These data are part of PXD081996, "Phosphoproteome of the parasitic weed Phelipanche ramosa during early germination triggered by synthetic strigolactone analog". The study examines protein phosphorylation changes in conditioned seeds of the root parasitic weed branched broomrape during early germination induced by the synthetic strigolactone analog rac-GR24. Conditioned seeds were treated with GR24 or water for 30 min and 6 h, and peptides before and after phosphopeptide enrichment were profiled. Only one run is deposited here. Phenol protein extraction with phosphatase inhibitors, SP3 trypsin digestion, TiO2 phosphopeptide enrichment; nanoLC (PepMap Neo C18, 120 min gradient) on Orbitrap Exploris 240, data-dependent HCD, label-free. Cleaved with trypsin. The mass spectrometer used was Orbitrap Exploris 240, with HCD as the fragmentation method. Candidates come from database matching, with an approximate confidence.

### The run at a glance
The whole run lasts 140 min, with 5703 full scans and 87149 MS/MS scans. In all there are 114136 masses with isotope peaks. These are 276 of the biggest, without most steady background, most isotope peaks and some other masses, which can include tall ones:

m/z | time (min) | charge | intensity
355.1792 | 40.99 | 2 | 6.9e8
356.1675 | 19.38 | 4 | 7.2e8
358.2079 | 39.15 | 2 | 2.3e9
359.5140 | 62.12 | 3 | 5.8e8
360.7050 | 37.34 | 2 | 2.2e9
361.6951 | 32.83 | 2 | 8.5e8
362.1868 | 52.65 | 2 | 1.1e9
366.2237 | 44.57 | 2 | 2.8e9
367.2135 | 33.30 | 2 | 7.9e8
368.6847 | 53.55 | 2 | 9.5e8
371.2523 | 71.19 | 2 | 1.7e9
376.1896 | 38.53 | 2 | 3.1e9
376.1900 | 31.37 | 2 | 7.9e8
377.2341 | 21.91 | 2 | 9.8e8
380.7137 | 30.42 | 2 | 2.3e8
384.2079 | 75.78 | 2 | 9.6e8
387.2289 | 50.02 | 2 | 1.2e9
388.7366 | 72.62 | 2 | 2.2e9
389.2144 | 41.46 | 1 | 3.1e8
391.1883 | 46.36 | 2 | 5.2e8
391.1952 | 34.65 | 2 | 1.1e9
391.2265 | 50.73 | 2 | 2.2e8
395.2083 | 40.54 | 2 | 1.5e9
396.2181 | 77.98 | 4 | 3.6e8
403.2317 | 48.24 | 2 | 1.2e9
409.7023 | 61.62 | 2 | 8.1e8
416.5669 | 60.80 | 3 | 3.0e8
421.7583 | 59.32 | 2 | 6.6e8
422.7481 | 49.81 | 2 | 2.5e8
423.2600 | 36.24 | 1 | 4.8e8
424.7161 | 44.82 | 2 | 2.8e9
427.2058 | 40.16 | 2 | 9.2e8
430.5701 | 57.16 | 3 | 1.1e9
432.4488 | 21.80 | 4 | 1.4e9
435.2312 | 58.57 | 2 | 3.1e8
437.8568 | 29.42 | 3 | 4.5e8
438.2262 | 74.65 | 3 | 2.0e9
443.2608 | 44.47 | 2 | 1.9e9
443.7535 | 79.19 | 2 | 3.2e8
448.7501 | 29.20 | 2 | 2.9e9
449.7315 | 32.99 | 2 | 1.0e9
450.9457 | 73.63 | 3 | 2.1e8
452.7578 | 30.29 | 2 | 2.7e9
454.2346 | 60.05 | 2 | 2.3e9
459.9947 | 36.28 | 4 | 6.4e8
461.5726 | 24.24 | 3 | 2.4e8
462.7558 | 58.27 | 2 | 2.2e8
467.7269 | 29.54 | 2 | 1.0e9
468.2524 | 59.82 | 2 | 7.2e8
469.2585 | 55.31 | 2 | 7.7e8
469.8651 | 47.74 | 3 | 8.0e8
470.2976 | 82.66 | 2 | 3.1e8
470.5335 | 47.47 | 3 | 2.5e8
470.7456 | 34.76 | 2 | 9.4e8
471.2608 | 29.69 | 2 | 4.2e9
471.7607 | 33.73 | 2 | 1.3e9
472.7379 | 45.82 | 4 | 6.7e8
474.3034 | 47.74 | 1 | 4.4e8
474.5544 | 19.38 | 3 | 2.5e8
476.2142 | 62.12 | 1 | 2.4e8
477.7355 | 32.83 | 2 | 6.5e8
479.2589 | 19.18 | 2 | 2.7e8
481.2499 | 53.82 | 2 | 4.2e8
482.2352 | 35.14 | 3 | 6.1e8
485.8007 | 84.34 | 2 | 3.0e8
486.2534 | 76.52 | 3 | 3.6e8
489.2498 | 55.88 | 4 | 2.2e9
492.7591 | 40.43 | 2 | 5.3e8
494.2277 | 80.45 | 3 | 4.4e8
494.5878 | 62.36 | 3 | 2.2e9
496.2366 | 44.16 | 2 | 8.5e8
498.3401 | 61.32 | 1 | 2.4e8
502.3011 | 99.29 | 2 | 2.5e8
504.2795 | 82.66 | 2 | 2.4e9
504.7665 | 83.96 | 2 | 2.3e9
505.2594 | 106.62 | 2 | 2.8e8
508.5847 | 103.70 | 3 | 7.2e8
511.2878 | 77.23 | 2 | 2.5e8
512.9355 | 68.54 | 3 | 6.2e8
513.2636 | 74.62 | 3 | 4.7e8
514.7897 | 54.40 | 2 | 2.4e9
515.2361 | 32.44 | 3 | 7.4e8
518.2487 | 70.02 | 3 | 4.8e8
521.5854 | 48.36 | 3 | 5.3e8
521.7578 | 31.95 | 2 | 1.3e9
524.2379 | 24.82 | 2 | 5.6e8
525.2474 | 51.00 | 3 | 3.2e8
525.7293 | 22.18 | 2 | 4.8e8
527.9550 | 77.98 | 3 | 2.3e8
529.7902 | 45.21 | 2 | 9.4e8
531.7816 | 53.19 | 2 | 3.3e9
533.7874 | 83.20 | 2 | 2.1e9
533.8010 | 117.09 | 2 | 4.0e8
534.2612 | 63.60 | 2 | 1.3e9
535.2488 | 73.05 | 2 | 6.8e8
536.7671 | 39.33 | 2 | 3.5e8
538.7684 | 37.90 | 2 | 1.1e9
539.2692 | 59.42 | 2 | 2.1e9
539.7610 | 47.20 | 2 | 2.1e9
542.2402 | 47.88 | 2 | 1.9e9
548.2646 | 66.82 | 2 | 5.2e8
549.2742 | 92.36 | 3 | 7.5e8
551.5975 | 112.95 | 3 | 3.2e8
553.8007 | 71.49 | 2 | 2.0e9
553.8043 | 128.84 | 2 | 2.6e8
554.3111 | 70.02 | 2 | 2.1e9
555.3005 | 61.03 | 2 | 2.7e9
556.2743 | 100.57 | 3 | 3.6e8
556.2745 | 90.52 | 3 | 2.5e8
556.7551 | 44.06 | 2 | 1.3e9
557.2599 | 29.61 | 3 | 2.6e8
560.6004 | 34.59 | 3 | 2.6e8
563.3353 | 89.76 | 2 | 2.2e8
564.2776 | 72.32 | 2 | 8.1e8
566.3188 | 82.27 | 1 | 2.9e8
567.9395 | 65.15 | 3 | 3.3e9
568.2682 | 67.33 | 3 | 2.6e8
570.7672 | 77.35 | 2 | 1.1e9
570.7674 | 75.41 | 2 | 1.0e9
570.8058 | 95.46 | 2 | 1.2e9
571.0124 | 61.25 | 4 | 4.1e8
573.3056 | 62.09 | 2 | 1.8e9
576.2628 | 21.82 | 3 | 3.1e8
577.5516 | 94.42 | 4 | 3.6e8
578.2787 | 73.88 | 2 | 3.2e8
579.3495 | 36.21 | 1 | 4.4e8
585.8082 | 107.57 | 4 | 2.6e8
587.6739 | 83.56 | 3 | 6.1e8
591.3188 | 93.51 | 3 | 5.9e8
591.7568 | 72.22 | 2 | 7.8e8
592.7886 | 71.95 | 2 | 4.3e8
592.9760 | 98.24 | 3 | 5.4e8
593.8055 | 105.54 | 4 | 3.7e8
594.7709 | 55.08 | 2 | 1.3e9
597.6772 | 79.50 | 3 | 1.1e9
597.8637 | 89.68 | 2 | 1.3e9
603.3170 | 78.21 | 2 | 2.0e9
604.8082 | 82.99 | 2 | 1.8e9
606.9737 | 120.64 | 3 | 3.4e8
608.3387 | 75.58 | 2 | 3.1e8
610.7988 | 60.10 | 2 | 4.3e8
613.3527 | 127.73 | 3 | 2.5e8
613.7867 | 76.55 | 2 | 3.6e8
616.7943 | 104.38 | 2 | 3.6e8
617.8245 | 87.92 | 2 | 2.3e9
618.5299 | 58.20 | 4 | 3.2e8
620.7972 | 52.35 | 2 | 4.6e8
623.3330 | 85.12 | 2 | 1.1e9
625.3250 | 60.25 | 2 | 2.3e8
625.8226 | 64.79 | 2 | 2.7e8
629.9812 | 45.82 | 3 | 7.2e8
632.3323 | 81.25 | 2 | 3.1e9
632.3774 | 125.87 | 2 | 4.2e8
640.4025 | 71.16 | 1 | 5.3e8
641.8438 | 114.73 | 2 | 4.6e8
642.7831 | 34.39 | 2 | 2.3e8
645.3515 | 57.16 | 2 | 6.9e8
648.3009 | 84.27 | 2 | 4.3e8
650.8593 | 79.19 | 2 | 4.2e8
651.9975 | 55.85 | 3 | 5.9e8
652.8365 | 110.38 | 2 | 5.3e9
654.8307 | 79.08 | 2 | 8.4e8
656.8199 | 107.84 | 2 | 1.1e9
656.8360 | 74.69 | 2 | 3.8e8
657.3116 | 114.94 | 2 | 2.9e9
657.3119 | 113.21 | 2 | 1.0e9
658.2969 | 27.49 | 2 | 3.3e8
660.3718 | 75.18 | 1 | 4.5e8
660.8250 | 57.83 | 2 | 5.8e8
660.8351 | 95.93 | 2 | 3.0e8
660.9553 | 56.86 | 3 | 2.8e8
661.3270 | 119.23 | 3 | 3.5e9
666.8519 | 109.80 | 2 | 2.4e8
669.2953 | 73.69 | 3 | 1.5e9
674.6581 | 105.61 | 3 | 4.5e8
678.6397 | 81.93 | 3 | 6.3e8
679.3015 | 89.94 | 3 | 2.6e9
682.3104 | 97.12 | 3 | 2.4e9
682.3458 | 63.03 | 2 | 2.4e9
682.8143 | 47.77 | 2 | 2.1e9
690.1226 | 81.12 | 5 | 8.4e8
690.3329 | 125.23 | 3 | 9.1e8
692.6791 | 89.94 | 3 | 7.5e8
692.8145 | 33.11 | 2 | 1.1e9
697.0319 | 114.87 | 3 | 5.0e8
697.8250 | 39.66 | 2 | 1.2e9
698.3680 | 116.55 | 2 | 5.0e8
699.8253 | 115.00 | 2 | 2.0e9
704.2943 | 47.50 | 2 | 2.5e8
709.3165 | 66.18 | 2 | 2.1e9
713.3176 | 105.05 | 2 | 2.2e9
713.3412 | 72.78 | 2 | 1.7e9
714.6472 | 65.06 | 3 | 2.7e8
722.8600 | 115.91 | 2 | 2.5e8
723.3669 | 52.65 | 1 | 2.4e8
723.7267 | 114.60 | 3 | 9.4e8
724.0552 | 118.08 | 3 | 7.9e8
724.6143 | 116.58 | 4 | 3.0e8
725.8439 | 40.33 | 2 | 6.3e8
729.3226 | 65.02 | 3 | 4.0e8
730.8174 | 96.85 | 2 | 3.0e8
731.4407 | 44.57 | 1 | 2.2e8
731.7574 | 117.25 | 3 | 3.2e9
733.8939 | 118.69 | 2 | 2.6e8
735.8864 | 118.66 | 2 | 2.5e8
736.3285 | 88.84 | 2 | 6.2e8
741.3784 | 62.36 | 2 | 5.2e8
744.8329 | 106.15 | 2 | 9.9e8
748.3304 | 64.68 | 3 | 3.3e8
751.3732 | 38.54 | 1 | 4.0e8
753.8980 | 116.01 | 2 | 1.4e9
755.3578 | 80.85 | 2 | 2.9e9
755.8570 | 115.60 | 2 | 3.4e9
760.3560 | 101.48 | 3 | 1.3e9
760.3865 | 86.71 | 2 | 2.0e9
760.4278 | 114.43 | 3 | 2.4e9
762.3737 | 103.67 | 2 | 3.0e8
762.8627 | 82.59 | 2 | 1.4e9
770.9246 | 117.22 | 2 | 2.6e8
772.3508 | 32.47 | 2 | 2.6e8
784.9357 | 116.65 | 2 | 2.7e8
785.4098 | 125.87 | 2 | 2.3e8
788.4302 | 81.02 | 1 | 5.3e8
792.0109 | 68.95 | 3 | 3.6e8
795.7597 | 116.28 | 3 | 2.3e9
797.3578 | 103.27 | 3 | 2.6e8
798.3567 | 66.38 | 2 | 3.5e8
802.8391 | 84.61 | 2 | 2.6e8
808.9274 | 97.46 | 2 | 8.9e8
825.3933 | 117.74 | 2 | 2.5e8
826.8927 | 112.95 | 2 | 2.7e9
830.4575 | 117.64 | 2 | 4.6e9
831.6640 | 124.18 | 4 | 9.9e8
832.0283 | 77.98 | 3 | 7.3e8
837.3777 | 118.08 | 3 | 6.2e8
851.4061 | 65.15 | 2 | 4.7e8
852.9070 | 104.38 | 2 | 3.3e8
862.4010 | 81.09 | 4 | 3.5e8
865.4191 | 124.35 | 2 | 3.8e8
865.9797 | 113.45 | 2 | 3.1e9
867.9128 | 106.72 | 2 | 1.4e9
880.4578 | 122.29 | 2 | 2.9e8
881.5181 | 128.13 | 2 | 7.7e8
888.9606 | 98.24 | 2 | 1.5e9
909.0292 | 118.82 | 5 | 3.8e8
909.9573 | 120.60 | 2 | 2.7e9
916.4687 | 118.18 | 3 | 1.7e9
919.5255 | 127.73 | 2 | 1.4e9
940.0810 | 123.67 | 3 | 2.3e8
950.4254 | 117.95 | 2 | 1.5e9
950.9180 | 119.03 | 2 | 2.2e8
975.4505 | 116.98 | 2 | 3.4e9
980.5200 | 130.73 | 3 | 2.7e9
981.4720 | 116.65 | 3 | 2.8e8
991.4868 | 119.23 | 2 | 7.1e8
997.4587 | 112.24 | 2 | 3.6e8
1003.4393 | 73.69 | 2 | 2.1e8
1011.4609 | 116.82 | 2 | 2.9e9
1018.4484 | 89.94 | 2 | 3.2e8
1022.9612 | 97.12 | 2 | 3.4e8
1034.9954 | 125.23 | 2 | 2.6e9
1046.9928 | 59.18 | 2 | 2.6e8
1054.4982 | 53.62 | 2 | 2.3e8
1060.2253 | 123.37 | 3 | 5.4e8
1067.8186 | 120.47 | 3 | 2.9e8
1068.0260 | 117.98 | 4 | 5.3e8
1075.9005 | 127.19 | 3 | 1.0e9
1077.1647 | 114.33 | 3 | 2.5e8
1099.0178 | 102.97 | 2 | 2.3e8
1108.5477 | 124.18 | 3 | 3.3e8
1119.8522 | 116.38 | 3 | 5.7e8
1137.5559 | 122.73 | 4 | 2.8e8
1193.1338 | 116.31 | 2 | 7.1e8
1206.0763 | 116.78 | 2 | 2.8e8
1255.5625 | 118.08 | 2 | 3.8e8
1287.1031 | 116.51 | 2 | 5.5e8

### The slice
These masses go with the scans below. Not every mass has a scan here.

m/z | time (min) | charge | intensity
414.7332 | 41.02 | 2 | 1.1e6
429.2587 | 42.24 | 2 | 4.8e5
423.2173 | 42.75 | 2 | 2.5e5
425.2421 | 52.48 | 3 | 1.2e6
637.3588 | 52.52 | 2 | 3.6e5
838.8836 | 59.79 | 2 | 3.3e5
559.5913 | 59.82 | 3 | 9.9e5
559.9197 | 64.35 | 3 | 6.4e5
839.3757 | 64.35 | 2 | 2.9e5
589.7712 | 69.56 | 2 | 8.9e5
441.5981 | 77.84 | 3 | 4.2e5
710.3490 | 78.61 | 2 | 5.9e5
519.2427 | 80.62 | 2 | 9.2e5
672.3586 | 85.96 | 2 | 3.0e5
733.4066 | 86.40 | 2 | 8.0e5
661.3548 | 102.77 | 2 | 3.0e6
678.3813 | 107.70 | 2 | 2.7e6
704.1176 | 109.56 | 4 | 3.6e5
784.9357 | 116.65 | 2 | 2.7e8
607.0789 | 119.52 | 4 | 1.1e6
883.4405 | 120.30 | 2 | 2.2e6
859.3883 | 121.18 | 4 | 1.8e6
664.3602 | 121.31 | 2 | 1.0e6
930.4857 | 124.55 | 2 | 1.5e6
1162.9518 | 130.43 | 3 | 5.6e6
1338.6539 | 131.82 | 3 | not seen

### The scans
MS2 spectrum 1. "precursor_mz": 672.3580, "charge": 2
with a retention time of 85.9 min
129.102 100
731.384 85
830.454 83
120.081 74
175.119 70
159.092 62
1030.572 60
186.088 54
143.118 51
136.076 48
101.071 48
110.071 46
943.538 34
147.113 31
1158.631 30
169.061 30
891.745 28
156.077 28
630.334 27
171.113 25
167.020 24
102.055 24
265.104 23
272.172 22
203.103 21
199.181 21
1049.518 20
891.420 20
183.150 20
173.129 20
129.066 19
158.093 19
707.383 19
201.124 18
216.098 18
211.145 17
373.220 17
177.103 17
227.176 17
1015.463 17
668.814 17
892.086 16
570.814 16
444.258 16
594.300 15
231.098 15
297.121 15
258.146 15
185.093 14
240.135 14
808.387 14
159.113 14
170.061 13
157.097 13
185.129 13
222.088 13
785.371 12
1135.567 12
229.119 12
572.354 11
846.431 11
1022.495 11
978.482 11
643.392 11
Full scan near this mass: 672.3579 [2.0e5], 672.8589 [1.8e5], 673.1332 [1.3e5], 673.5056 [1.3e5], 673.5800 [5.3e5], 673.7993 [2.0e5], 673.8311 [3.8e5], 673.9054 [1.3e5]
Explained peaks: y1 +R (175.119), y2 +P (272.172), y3 +T (373.220), y4 +A (444.258), y5 +W (630.334), y6 +T (731.384), y7 +V (830.454), y8 +L (943.538), y9 +S (1030.572), y10 +Q (1158.631), b2 +GQ (186.088), y10-H2O++ (570.814), b2-NH3 (169.061), b3-NH3 (297.121), a2 (158.093), imm. Q (101.071), imm. W (159.092)
Candidates:
#1 GQQSLVTWATPR (very high, 99%)

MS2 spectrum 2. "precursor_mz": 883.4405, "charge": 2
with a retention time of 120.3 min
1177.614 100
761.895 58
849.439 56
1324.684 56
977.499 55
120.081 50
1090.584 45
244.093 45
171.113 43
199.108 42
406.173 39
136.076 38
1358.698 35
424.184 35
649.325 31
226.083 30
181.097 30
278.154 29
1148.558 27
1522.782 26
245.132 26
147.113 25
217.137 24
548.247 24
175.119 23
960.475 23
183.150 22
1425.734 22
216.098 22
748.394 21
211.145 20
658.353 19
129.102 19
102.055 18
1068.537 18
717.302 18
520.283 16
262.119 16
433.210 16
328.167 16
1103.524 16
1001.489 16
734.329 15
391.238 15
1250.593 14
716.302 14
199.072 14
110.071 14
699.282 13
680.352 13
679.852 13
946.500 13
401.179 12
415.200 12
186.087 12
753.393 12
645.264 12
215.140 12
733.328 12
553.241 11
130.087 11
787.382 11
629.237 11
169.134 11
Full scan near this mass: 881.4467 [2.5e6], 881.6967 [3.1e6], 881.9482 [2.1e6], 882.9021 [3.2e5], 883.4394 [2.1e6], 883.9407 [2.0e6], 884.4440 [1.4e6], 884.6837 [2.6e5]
Explained peaks: y1 +K (147.113), y2 +M (278.154), y3 +I (391.238), y4 +E (520.283), y5 +E (649.325), y6 +V (748.394), y7 +T (849.439), y8 +Q (977.499), y9 +L (1090.584), y10 +S (1177.614), y11 +F (1324.684), y12 +T (1425.734), y13 +P (1522.782), y13++ (761.895), b2 +EN (244.093), y1-H2O (129.102), y1-NH3 (130.087), y8-NH3 (960.475), b2-H2O (226.083), b4-H2O (424.184), a1 (102.055), a2 (216.098), int PT-CO (171.113), int PT-H2O (181.097), int PT (199.108), int IM-CO (217.137), int IM (245.132), int PTFS (433.210), imm. F (120.081)
Candidates:
#1 ENPTFSLQTVEEIMK (very high, 99%)

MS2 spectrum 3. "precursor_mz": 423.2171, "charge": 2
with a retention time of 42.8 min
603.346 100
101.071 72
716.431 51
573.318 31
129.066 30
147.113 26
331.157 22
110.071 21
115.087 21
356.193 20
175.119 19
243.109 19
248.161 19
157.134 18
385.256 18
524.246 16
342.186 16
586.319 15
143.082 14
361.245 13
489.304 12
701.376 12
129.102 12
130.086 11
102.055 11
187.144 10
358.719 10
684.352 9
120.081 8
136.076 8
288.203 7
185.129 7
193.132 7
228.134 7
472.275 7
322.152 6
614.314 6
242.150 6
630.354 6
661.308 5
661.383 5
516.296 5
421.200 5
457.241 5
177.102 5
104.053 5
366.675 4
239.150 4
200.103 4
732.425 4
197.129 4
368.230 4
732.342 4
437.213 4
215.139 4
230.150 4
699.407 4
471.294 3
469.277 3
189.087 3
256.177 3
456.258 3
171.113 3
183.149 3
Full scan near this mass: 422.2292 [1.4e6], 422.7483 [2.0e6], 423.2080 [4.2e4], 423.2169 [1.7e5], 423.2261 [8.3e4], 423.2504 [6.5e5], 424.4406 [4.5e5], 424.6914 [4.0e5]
Explained peaks: y1 +R (175.119), y3 +DF (437.213), y5 +HS (661.308), y5++ (331.157), y6 +A (732.342), y6++ (366.675), b2 +LA (185.129), b5 +HSD (524.246), y5-H2O++ (322.152), a2 (157.134), imm. H (110.071), imm. F (120.081)
Candidates:
#1 LAHSDFR (low, 55%)
#2 something unlisted (low, 45%)

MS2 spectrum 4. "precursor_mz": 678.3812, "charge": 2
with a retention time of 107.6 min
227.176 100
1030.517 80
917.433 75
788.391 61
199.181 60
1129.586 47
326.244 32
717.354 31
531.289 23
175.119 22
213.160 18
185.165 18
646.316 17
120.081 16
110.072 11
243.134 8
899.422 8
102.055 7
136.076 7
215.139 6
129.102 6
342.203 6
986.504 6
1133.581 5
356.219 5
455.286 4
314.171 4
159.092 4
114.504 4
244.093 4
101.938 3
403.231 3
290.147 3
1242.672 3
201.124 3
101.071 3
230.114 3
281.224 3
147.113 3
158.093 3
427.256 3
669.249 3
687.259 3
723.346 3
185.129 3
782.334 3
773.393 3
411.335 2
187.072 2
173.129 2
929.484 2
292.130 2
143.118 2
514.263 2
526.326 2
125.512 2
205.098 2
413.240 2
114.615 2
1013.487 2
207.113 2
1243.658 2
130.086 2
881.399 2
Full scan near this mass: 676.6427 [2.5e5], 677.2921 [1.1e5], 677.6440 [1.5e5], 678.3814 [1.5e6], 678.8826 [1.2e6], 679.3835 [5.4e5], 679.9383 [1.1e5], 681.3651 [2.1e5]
Explained peaks: y1 +R (175.119), y2 +D (290.147), y3 +L (403.231), y4 +Q (531.289), y5 +D (646.316), y6 +A (717.354), y7 +A (788.391), y8 +E (917.433), y9 +L (1030.517), y10 +V (1129.586), y11 +L (1242.672), b2 +LL (227.176), b3 +V (326.244), y1-NH3 (158.093), y4-NH3 (514.263), y8-H2O (899.422), y9-NH3 (1013.487), a2 (199.181), int LV-CO (185.165), int AD (187.072), int LV (213.160), int LE-CO (215.139), int LE (243.134), int DQ (244.093), int LEA (314.171), int VLE (342.203), int VLEA (413.240), int LVLE (455.286), imm. Q (101.071), imm. E (102.055)
Candidates:
#1 LLVLEAADQLDR (very high, 99%)

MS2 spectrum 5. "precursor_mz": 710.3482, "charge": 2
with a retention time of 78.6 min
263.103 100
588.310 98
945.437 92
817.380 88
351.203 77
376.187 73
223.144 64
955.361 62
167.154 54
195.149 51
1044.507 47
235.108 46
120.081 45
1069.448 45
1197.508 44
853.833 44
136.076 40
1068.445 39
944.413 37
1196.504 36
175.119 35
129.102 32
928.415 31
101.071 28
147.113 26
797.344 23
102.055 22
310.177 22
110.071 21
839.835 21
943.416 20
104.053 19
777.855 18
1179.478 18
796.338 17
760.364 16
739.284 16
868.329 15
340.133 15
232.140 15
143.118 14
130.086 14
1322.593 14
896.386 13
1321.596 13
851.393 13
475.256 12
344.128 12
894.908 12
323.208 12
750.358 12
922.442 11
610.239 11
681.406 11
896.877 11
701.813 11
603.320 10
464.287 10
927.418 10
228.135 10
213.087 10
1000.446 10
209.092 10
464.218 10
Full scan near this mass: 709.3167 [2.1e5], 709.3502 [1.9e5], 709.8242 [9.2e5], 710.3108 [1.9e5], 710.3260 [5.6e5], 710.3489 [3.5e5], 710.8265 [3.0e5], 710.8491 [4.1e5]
Explained peaks: y1 +R (175.119), y2 +G (232.140), y6 (588.310), y8 +GD (760.364), y9 +G (817.380), y10 +Q (945.437), y11 +V (1044.507), b2 +DF (263.103), b3 +I (376.187), b4 +V (475.256), b5 +Q (603.320), y10-NH3 (928.415), y10-H2O++ (464.218), a2 (235.108), imm. Q (101.071), imm. F (120.081)
Candidates:
#1 DFIVQGGDPTGTGR (very high, 99%)

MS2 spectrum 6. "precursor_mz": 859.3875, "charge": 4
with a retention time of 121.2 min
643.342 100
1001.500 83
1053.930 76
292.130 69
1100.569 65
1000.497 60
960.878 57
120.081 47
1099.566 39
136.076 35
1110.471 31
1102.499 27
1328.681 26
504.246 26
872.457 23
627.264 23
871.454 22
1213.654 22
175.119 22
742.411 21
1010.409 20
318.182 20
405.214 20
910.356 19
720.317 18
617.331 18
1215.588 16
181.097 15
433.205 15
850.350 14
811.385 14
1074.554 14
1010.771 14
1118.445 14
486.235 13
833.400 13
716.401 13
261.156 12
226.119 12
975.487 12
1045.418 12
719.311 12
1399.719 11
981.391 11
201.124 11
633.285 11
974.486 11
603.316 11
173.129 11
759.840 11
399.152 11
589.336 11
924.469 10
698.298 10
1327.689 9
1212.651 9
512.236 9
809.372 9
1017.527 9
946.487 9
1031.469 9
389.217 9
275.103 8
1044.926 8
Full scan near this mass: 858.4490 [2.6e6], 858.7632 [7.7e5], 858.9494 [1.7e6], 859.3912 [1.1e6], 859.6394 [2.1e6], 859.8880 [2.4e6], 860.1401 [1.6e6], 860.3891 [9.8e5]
Explained peaks: y1 +R (175.119), y5 (719.311), y6 +M (850.350), y7 +M (981.391), y8 +H (1118.445), y14++ (910.356), y15++ +T (960.878), y16++ +V (1010.409), y17++ +S (1053.930), y18++ +I (1110.471), y26+++ (1010.771), b2 +YQ (292.130), b3 +L (405.214), b9 (1031.469), b10 +A (1102.499), b11 +L (1215.588), b12 +I (1328.681), y17-H2O++ (1044.926), y17-NH3++ (1045.418), b2-NH3 (275.103), int PGED (399.152), int PGEDL (512.236), int PGEDLD (627.264), imm. Y (136.076)
Candidates:
#1 YQLPGEDLDALISVTNDDDLEHMMHEYDR (very high, 99%)

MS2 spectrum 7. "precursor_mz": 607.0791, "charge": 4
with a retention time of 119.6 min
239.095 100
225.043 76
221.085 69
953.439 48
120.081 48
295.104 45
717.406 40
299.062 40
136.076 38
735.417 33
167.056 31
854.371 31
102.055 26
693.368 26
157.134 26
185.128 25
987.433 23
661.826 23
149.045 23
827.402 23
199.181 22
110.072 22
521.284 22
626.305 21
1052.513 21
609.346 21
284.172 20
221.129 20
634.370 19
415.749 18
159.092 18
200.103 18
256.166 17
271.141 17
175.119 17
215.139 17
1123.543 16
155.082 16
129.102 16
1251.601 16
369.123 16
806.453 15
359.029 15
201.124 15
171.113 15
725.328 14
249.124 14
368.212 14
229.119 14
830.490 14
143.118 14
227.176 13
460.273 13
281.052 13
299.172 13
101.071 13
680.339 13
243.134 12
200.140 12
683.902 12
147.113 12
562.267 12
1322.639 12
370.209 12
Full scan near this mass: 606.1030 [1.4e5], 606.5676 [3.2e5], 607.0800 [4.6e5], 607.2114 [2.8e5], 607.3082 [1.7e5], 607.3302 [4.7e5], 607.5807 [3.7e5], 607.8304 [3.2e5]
Explained peaks: y1 +K (147.113), y2 +H (284.172), y3++ +D (200.103), y4 +Y (562.267), y5 +Y (725.328), y6 +E (854.371), y7 +V (953.439), y8 +V (1052.513), y9 +A (1123.543), y11 +GA (1251.601), y11++ (626.305), y12 +A (1322.639), y12++ (661.826), b5 (521.284), b6 +L (634.370), b7 +T (735.417), b7++ (368.212), b9++ +LA (460.273), y1-H2O (129.102), b7-H2O (717.406), b8-H2O (830.490), b8-H2O++ (415.749), int LAA (256.166), int AQA (271.141), int GAAV (299.172), imm. Q (101.071), imm. E (102.055), imm. H (110.072), imm. Y (136.076)
Candidates:
#1 LHAQALTLAALAGAAVVEYYDHK (very high, 98%)

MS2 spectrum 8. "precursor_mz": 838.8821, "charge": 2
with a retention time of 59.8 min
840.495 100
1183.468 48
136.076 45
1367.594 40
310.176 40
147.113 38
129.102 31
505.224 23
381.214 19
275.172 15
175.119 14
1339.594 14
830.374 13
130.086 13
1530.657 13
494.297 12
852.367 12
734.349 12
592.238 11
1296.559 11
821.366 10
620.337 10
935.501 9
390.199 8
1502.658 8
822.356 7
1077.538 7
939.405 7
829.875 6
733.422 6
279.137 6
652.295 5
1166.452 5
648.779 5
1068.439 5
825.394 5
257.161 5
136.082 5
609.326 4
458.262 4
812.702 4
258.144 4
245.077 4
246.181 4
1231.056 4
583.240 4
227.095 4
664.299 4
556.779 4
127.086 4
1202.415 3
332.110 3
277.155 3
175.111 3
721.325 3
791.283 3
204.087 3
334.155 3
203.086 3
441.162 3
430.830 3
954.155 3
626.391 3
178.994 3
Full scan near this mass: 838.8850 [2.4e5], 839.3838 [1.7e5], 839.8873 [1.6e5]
Explained peaks: y1 +K (147.113), y2 +Y (310.176), y3 +A (381.214), y4 +L (494.297), y5 +D (609.326), y7 +SE (825.394), b5 (664.299), b6 +G (721.325), b7 +M (852.367), b8 +S (939.405), b9 +E (1068.439), b10 +D (1183.468), b10++ (592.238), b11 +L (1296.559), b11++ (648.779), b12 +A (1367.594), b13 +Y (1530.657), y1-H2O (129.102), y1-NH3 (130.086), y12-H2O (1339.594), y13-H2O (1502.658), b10-NH3 (1166.452), b10-H2O++ (583.240), p-H2O++ (829.875), p-NH3++ (830.374), int ED (245.077), int SED (332.110), imm. Y (136.076)
Candidates:
#1 RYTENGMSEDLAYK (very high, 99%)

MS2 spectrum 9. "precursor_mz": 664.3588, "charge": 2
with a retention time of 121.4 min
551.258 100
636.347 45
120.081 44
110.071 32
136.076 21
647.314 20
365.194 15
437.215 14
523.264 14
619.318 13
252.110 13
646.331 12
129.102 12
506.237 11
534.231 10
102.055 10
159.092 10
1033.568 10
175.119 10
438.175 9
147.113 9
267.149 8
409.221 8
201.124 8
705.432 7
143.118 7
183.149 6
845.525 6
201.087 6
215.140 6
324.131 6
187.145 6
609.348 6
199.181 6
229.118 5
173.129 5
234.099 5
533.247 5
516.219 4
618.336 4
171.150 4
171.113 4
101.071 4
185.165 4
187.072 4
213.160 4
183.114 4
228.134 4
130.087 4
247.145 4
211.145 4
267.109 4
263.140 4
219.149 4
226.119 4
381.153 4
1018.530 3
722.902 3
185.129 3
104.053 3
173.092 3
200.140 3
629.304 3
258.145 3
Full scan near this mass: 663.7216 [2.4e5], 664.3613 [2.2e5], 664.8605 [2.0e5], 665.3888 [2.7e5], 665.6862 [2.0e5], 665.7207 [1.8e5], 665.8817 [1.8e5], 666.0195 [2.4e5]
Explained peaks: y1 +K (147.113), y6 (705.432), y9 +DNV (1033.568), y1-H2O (129.102), y1-NH3 (130.087), a2 (267.149), imm. Q (101.071), imm. F (120.081)
Candidates:
#1 FFDNVLQAFVK (very low, 35%)
#2 something unlisted (moderate, 65%)

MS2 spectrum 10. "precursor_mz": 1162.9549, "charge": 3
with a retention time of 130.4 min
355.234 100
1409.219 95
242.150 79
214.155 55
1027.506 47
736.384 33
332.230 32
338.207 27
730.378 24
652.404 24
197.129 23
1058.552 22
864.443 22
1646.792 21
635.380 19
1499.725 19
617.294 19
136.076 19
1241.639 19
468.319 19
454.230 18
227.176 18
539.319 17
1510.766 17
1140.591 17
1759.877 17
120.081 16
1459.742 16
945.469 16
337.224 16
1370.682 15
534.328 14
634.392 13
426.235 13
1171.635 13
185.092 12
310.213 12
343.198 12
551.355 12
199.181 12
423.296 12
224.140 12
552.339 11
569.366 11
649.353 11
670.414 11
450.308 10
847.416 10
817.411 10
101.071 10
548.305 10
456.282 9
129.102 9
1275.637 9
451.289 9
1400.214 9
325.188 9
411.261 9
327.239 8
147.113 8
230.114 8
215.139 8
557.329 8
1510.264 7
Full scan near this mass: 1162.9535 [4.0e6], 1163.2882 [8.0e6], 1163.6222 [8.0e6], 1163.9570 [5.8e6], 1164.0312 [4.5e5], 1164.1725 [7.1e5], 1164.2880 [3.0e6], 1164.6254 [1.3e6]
Explained peaks: no ion series assigned
Candidates: not identified

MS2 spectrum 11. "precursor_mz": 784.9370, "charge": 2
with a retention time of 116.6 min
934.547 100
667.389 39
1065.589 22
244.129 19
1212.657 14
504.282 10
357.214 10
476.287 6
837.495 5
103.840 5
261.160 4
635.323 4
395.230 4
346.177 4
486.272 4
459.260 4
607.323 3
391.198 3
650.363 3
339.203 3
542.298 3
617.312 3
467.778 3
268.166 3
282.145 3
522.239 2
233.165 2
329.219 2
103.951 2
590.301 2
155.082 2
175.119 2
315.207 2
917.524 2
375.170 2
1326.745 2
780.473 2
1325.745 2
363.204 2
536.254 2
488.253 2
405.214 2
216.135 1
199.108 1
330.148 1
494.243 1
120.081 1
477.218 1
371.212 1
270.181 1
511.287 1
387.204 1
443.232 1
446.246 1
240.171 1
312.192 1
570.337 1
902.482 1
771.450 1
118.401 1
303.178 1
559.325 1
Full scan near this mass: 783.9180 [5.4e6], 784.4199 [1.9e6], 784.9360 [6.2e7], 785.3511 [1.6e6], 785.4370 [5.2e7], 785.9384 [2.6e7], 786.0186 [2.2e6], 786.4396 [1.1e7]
Explained peaks: no ion series assigned
Candidates: none found

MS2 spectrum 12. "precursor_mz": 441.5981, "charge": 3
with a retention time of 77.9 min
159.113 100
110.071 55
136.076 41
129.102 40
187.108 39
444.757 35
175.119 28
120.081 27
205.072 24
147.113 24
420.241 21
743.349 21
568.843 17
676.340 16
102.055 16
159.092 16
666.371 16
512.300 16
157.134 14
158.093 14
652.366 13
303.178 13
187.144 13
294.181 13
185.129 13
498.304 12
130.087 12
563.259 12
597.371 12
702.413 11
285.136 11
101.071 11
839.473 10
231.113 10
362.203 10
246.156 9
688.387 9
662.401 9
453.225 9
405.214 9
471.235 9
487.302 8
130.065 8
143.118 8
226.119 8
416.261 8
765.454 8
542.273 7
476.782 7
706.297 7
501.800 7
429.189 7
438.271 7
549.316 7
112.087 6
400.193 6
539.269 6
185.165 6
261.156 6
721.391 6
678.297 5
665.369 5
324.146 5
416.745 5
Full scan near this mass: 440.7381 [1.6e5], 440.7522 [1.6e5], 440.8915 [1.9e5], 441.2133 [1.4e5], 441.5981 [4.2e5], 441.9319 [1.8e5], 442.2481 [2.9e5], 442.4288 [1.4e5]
Explained peaks: no ion series assigned
Candidates: no peptide assigned

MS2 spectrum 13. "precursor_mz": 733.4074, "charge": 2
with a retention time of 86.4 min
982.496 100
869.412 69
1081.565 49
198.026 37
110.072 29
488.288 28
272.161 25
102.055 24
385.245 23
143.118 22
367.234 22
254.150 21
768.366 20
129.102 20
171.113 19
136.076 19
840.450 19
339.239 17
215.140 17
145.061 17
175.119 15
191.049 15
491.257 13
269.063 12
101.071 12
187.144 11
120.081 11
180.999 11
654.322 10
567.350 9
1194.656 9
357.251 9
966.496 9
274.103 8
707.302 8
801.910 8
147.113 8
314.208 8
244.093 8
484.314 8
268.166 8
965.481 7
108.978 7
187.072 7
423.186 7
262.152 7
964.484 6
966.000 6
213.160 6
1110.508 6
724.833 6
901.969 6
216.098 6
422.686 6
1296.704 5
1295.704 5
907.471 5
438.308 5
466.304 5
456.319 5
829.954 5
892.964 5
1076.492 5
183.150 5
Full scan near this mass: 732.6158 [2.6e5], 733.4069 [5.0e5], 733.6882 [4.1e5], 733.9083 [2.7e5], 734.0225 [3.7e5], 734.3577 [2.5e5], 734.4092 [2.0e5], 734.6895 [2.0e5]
Explained peaks: y1 +R (175.119), y2 +S (262.152), y4 +TQ (491.257), y5 +Y (654.322), y6 +N (768.366), y7 +T (869.412), y8 +L (982.496), y9 +V (1081.565), y10 +L (1194.656), y11 +T (1295.704), b2 +VA (171.113), b3 +T (272.161), b4 +L (385.245), b5 +V (484.314), y8-H2O (964.484), b3-H2O (254.150), b4-H2O (367.234), b5-H2O (466.304), a2 (143.118), a4 (357.251), a5 (456.319), int TL-CO (187.144), int LV (213.160), int TL (215.140), int TN (216.098), int TLV (314.208), imm. Q (101.071), imm. Y (136.076), y8-H2O M+1 (965.481), y11 M+1 (1296.704)
Candidates:
#1 VATLVLTNYTQSR (very high, 99%)

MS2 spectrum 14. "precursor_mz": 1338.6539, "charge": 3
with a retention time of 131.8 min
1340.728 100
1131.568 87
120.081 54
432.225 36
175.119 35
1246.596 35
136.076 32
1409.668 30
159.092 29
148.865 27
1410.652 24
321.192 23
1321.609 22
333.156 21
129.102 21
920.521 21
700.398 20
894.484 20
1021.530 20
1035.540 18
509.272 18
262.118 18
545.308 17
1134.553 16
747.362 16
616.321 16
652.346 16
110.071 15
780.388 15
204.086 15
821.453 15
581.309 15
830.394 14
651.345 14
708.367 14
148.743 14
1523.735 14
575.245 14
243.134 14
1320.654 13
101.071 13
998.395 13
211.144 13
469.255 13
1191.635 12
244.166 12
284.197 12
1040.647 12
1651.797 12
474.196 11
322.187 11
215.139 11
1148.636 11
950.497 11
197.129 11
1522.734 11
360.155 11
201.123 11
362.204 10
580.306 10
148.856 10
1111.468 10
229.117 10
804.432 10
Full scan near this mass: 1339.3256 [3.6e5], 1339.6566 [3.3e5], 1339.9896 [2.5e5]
Explained peaks: y1 +R (175.119), y2 +F (322.187), y3 +F (469.255), y4 +F (616.321), y5 +M (747.362), y9 (1131.568), y10 +D (1246.596), y11 +Y (1409.668), y12 +L (1522.734), y13 +E (1651.797), b2 +NF (262.118), b3 +A (333.156), b4 +V (432.225), b5 +I (545.308), b6 +Y (708.367), b7 +L (821.453), b8 +V (920.521), b9 +D (1035.540), b10 +I (1148.636), b7-NH3 (804.432), int VP (197.129), int TV (201.123), int IT (215.139), int DI (229.117), int EL (243.134), int AVI (284.197), int PDF (360.155), int PDFN (474.196), int PDFNT (575.245), imm. F (120.081), imm. Y (136.076), y12 M+1 (1523.735)
Candidates:
#1 NFAVIYLVDITEVPDFNTM[Oxidation]YELYDPSTVMFFFR via the M+1 peak (moderate, 80%)
#2 NFAVIYLVDITEVPDFN[Deamidated]TM[Oxidation]YELYDPSTVMFFFR (very low, 5%)
#3 something unlisted (very low, 15%)
The 1 Da shift has two readings: isotope or deamidation.

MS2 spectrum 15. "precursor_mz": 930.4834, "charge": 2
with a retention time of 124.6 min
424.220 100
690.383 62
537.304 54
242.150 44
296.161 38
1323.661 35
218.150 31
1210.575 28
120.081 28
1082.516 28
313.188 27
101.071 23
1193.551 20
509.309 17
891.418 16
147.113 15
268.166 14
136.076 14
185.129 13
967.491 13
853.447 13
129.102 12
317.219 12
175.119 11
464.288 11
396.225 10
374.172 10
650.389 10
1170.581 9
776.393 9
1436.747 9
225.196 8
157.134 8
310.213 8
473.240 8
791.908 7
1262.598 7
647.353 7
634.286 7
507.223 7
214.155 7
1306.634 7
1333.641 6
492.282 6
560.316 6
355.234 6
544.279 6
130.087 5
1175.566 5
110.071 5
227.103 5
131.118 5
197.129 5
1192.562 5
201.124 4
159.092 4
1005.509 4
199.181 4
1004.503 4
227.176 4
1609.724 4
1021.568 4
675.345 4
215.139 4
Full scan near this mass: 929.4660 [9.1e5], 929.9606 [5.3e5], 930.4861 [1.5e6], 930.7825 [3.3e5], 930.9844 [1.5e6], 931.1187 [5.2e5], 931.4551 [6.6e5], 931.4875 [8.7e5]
Explained peaks: y1 +K (147.113), y2 +A (218.150), y3 +V (317.219), y4 +F (464.288), y6 +PE (690.383), y7 +Y (853.447), y8 +N (967.491), y9 +D (1082.516), y10 +Q (1210.575), y11 +L (1323.661), y12 +L (1436.747), b3 +[Gln->pyro-Glu]-QAL (296.161), b4 +Q (424.220), b5 +L (537.304), b6 +L (650.389), b10 (1170.581), y1-H2O (129.102), y1-NH3 (130.087), y2-NH3 (201.124), y10-H2O (1192.562), y10-NH3 (1193.551), y11-NH3 (1306.634), a3 (268.166), a4 (396.225), a5 (509.309), int AL-CO (157.134), int AL (185.129), int LL-CO (199.181), int LQ-CO (214.155), int PE (227.103), int LL (227.176), int LQ (242.150), int ALQ (313.188), int LQL (355.234), int PEF (374.172), int PEFV (473.240), int PEFVA (544.279), imm. Q (101.071), imm. F (120.081), imm. Y (136.076)
Candidates:
#1 [Gln->pyro-Glu]-QALQLLQDNYPEFVAK (very high, 99%)

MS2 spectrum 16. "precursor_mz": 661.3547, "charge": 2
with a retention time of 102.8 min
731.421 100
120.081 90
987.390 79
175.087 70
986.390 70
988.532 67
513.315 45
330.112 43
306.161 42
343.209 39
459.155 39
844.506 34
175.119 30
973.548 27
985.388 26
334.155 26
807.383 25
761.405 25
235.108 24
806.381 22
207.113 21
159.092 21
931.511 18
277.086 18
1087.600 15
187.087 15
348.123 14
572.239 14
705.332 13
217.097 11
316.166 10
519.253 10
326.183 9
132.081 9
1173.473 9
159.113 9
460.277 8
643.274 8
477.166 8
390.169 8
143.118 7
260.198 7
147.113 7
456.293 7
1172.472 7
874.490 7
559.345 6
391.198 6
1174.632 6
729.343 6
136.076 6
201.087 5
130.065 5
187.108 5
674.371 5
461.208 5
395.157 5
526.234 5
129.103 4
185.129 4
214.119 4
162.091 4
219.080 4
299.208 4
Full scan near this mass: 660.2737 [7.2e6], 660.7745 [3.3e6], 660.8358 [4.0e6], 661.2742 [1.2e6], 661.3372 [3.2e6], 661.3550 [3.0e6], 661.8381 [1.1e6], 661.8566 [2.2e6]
Explained peaks: y1 +K (147.113), y2 +I (260.198), y4 +AE (460.277), y5 +V (559.345), y6 +D (674.371), y7 +S (761.405), y8 +L (874.490), y9 +G (931.511), y10 +G (988.532), y11 +V (1087.600), y12 +S (1174.632), b2 +FS (235.108), b4 +VG (391.198), y1-H2O (129.103), b2-H2O (217.097), b3-H2O (316.166), a2 (207.113), int VGG (214.119), imm. F (120.081)
Candidates:
#1 FSVGGLSDVAEIK (very high, 99%)

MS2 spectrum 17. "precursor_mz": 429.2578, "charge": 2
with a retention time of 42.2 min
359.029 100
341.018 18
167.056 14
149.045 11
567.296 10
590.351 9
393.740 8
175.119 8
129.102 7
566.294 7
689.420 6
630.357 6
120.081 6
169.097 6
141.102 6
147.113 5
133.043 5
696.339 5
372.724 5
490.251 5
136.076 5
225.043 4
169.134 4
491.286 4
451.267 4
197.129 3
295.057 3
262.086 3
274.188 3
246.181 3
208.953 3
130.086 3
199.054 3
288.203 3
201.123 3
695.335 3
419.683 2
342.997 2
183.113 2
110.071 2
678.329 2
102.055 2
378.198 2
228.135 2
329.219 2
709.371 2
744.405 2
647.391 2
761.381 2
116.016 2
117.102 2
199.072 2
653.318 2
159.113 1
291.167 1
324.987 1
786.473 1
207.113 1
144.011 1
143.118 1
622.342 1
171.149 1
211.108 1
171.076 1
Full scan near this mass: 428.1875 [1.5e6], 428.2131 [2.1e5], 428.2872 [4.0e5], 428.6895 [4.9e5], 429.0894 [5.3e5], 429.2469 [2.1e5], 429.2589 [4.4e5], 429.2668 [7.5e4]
Explained peaks: y1 +K (147.113), y3 +SG (291.167), y4 +S (378.198), y5 +L (491.286), y6 +V (590.351), y7 +V (689.420), y8 +P (786.473), y8++ (393.740), b2 +AP (169.097), y1-H2O (129.102), y1-NH3 (130.086), a2 (141.102)
Candidates:
#1 APVVLSSGK (high, 90%)

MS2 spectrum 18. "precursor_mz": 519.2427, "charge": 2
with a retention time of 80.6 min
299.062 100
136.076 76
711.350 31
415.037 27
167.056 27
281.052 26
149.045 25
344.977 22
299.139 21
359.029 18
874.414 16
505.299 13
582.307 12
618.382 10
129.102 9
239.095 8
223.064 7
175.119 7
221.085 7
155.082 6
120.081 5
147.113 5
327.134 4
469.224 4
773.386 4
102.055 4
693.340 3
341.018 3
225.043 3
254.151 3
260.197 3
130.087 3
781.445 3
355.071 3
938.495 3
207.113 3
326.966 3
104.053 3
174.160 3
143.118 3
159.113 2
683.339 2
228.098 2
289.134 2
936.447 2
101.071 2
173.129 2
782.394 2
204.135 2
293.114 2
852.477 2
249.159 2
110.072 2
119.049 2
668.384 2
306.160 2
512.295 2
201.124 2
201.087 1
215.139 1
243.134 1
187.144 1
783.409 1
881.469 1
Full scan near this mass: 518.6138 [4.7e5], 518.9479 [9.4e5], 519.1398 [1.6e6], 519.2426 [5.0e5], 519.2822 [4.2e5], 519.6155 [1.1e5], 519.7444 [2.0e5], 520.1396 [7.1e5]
Explained peaks: y1 +R (175.119), y2 +M (306.160), y3 +Y (469.224), y4 +L (582.307), y5 +E (711.350), y6 +Y (874.414), b2 +YY (327.134), y2-NH3 (289.134), y5-H2O (693.340), a2 (299.139), imm. E (102.055), imm. M (104.053), imm. Y (136.076)
Candidates:
#1 YYELYMR (very high, 99%)

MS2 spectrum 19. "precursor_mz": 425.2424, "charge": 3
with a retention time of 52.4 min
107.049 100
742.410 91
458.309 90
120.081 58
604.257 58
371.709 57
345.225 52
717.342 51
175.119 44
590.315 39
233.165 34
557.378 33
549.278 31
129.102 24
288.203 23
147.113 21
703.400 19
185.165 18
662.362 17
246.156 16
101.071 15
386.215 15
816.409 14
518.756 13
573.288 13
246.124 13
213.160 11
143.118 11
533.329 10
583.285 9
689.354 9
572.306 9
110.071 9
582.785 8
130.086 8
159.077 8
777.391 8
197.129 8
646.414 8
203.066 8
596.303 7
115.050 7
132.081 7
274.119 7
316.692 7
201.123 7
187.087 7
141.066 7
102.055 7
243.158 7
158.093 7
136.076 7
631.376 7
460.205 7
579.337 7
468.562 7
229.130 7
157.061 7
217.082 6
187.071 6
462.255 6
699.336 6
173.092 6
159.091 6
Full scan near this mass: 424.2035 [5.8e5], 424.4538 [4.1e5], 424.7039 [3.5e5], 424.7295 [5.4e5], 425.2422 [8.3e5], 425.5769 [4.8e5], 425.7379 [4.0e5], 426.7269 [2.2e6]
Explained peaks: y1 +R (175.119), y2 +A (246.156), y3 +V (345.225), y4 +I (458.309), y5 +V (557.378), b3++ +KES (173.092), b6 +GSD (604.257), b7 +I (717.342), b8 +V (816.409), y1-NH3 (158.093), y2-NH3 (229.130), b7-H2O (699.336), imm. E (102.055)
Candidates:
#1 KESGSDIVIVAR (very high, 99%)

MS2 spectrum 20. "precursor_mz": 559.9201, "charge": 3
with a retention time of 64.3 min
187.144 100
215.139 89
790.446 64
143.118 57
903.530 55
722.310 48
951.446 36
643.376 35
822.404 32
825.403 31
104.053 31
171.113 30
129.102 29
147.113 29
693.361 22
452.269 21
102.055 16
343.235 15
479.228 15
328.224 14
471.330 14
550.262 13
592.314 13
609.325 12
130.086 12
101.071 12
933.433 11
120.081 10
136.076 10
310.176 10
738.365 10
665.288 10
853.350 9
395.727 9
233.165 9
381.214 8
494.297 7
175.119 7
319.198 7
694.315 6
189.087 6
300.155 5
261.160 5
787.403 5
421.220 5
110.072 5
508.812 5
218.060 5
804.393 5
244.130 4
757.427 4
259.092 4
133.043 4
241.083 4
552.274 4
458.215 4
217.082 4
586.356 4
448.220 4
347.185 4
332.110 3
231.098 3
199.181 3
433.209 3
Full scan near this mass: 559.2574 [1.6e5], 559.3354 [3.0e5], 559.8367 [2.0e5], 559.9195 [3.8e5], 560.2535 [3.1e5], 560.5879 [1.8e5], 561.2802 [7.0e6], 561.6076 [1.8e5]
Relative to scan 8, the neutral mass is about 0.99 Da heavier. Recurring here: scan 8's y1, y2, y3, y4, y5 and y7. Shifted by that mass: scan 8's b5 to 665.288, b6 to 722.310, b7 to 853.350.
Explained peaks: y1 +K (147.113), y2 +Y (310.176), y3 +A (381.214), y4 +L (494.297), y5 +D (609.325), y6 +E (738.365), y7 +S (825.403), b3 +RYT (421.220), b4 +E (550.262), b5 +N[Deamidated] (665.288), b6 +G (722.310), b7 +M (853.350), y1-H2O (129.102), y1-NH3 (130.086), a6 (694.315), int DLA (300.155), int SED (332.110), imm. E (102.055), imm. M (104.053), imm. Y (136.076)
Candidates:
#1 RYTEN[Deamidated]GMSEDLAYK (very high, 99%)

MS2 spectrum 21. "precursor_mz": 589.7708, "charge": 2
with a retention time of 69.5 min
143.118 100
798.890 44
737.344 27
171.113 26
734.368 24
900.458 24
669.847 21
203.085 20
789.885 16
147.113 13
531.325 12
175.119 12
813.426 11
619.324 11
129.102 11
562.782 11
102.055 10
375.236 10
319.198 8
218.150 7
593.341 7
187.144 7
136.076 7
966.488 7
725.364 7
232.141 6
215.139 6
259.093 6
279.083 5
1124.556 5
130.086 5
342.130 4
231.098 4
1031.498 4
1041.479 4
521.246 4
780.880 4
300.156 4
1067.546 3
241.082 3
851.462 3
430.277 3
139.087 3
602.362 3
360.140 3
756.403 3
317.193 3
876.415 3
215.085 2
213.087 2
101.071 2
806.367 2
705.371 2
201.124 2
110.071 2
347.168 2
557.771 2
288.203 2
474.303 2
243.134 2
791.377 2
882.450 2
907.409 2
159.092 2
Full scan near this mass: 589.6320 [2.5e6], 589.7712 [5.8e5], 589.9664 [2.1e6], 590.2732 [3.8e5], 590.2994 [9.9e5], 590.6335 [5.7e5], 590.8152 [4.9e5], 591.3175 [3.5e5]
Explained peaks: y1 +R (175.119), y3 +AA (317.193), y4 +L (430.277), y5 +Y (593.341), y6 +Y (756.403), y7 +G (813.426), y8 +S (900.458), y9 +M (1031.498), b2 +M[Oxidation]M (279.083), y8-H2O (882.450), b2-CH4SO (215.085), p-CH4SO++ (557.771), imm. Y (136.076)
Candidates:
#1 M[Oxidation]MSGYYLAAR (high, 85%)
#2 MM[Oxidation]SGYYLAAR (very low, 5%)
Localization is not certain.

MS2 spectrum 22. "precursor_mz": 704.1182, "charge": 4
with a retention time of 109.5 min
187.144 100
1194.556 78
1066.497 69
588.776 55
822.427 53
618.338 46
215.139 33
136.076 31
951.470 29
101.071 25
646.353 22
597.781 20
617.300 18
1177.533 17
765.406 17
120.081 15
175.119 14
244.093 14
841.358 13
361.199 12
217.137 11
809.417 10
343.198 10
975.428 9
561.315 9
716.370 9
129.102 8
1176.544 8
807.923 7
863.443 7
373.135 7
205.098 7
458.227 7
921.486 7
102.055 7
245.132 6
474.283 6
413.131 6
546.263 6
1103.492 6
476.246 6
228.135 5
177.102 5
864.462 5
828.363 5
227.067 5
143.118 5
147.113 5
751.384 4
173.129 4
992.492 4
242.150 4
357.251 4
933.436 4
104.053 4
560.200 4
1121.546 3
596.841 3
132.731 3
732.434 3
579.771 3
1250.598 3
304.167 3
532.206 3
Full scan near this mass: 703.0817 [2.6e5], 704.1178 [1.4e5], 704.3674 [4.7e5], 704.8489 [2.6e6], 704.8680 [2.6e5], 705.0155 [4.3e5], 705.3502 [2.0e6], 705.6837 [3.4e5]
Explained peaks: y1 +R (175.119), y4 +TEA (476.246), y6 +GL (646.353), y7 +Y (809.417), b14++ (751.384), b15++ +L (807.923), b16++ +L (864.462), b17++ +N (921.486), imm. E (102.055), imm. Y (136.076)
Candidates:
#1 VKNPWPNVDAHSGVLLNYYGLTEAR (high, 90%)

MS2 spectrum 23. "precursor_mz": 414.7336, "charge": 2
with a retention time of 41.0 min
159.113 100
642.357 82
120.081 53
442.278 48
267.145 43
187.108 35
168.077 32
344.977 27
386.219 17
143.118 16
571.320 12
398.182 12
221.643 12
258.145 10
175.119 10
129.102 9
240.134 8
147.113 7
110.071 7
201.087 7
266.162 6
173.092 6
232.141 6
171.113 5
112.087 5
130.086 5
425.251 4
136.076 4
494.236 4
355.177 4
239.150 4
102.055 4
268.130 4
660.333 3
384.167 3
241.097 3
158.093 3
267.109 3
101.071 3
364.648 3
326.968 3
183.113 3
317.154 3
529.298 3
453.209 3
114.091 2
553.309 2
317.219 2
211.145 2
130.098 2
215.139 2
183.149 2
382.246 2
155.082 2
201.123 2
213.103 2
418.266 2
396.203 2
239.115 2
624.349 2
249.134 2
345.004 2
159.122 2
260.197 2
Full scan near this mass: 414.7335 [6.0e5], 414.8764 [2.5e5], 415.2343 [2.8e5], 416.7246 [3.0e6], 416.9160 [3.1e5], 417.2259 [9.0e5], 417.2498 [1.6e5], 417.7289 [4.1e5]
Explained peaks: y1 +R (175.119), y2 +G (232.141), y4 +PI (442.278), y4++ (221.643), y5 +E (571.320), y6 +A (642.357), b2 +SV (187.108), b3 +A (258.145), y1-NH3 (158.093), y4-NH3 (425.251), y5-H2O (553.309), y6-H2O (624.349), b3-H2O (240.134), a2 (159.113), int VA-CO (143.118), int VA (171.113), int AE-CO (173.092), int PI-CO (183.149), int AE (201.087), int PI (211.145), imm. E (102.055), imm. R-NH3 (112.087)
Candidates:
#1 SVAEPIGR (high, 95%)

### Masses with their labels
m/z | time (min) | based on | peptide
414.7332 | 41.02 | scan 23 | SVAEPIGR
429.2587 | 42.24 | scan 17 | APVVLSSGK
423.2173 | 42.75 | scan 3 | LAHSDFR (uncertain)
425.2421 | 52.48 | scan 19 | KESGSDIVIVAR
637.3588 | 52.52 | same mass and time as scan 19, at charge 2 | KESGSDIVIVAR
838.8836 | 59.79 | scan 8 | RYTENGMSEDLAYK
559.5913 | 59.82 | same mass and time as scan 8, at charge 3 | RYTENGMSEDLAYK
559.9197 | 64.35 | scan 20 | RYTEN[Deamidated]GMSEDLAYK
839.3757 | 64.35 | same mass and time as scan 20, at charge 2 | RYTEN[Deamidated]GMSEDLAYK
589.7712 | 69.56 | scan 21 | M[Oxidation]MSGYYLAAR (site uncertain)
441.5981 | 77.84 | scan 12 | unknown
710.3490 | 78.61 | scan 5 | DFIVQGGDPTGTGR
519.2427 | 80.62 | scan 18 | YYELYMR
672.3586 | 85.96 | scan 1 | GQQSLVTWATPR
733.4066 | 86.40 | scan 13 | VATLVLTNYTQSR
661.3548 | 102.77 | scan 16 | FSVGGLSDVAEIK
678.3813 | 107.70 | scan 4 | LLVLEAADQLDR
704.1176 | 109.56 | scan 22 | VKNPWPNVDAHSGVLLNYYGLTEAR
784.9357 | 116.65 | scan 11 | unknown
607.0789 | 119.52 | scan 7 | LHAQALTLAALAGAAVVEYYDHK
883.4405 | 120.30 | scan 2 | ENPTFSLQTVEEIMK
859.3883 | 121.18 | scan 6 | YQLPGEDLDALISVTNDDDLEHMMHEYDR
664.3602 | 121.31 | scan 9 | FFDNVLQAFVK (only a guess)
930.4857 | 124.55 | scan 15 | [Gln->pyro-Glu]-QALQLLQDNYPEFVAK
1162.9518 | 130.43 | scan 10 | unknown
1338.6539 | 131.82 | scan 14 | NFAVIYLVDITEVPDFNTM[Oxidation]YELYDPSTVMFFFR via the M+1 peak (uncertain)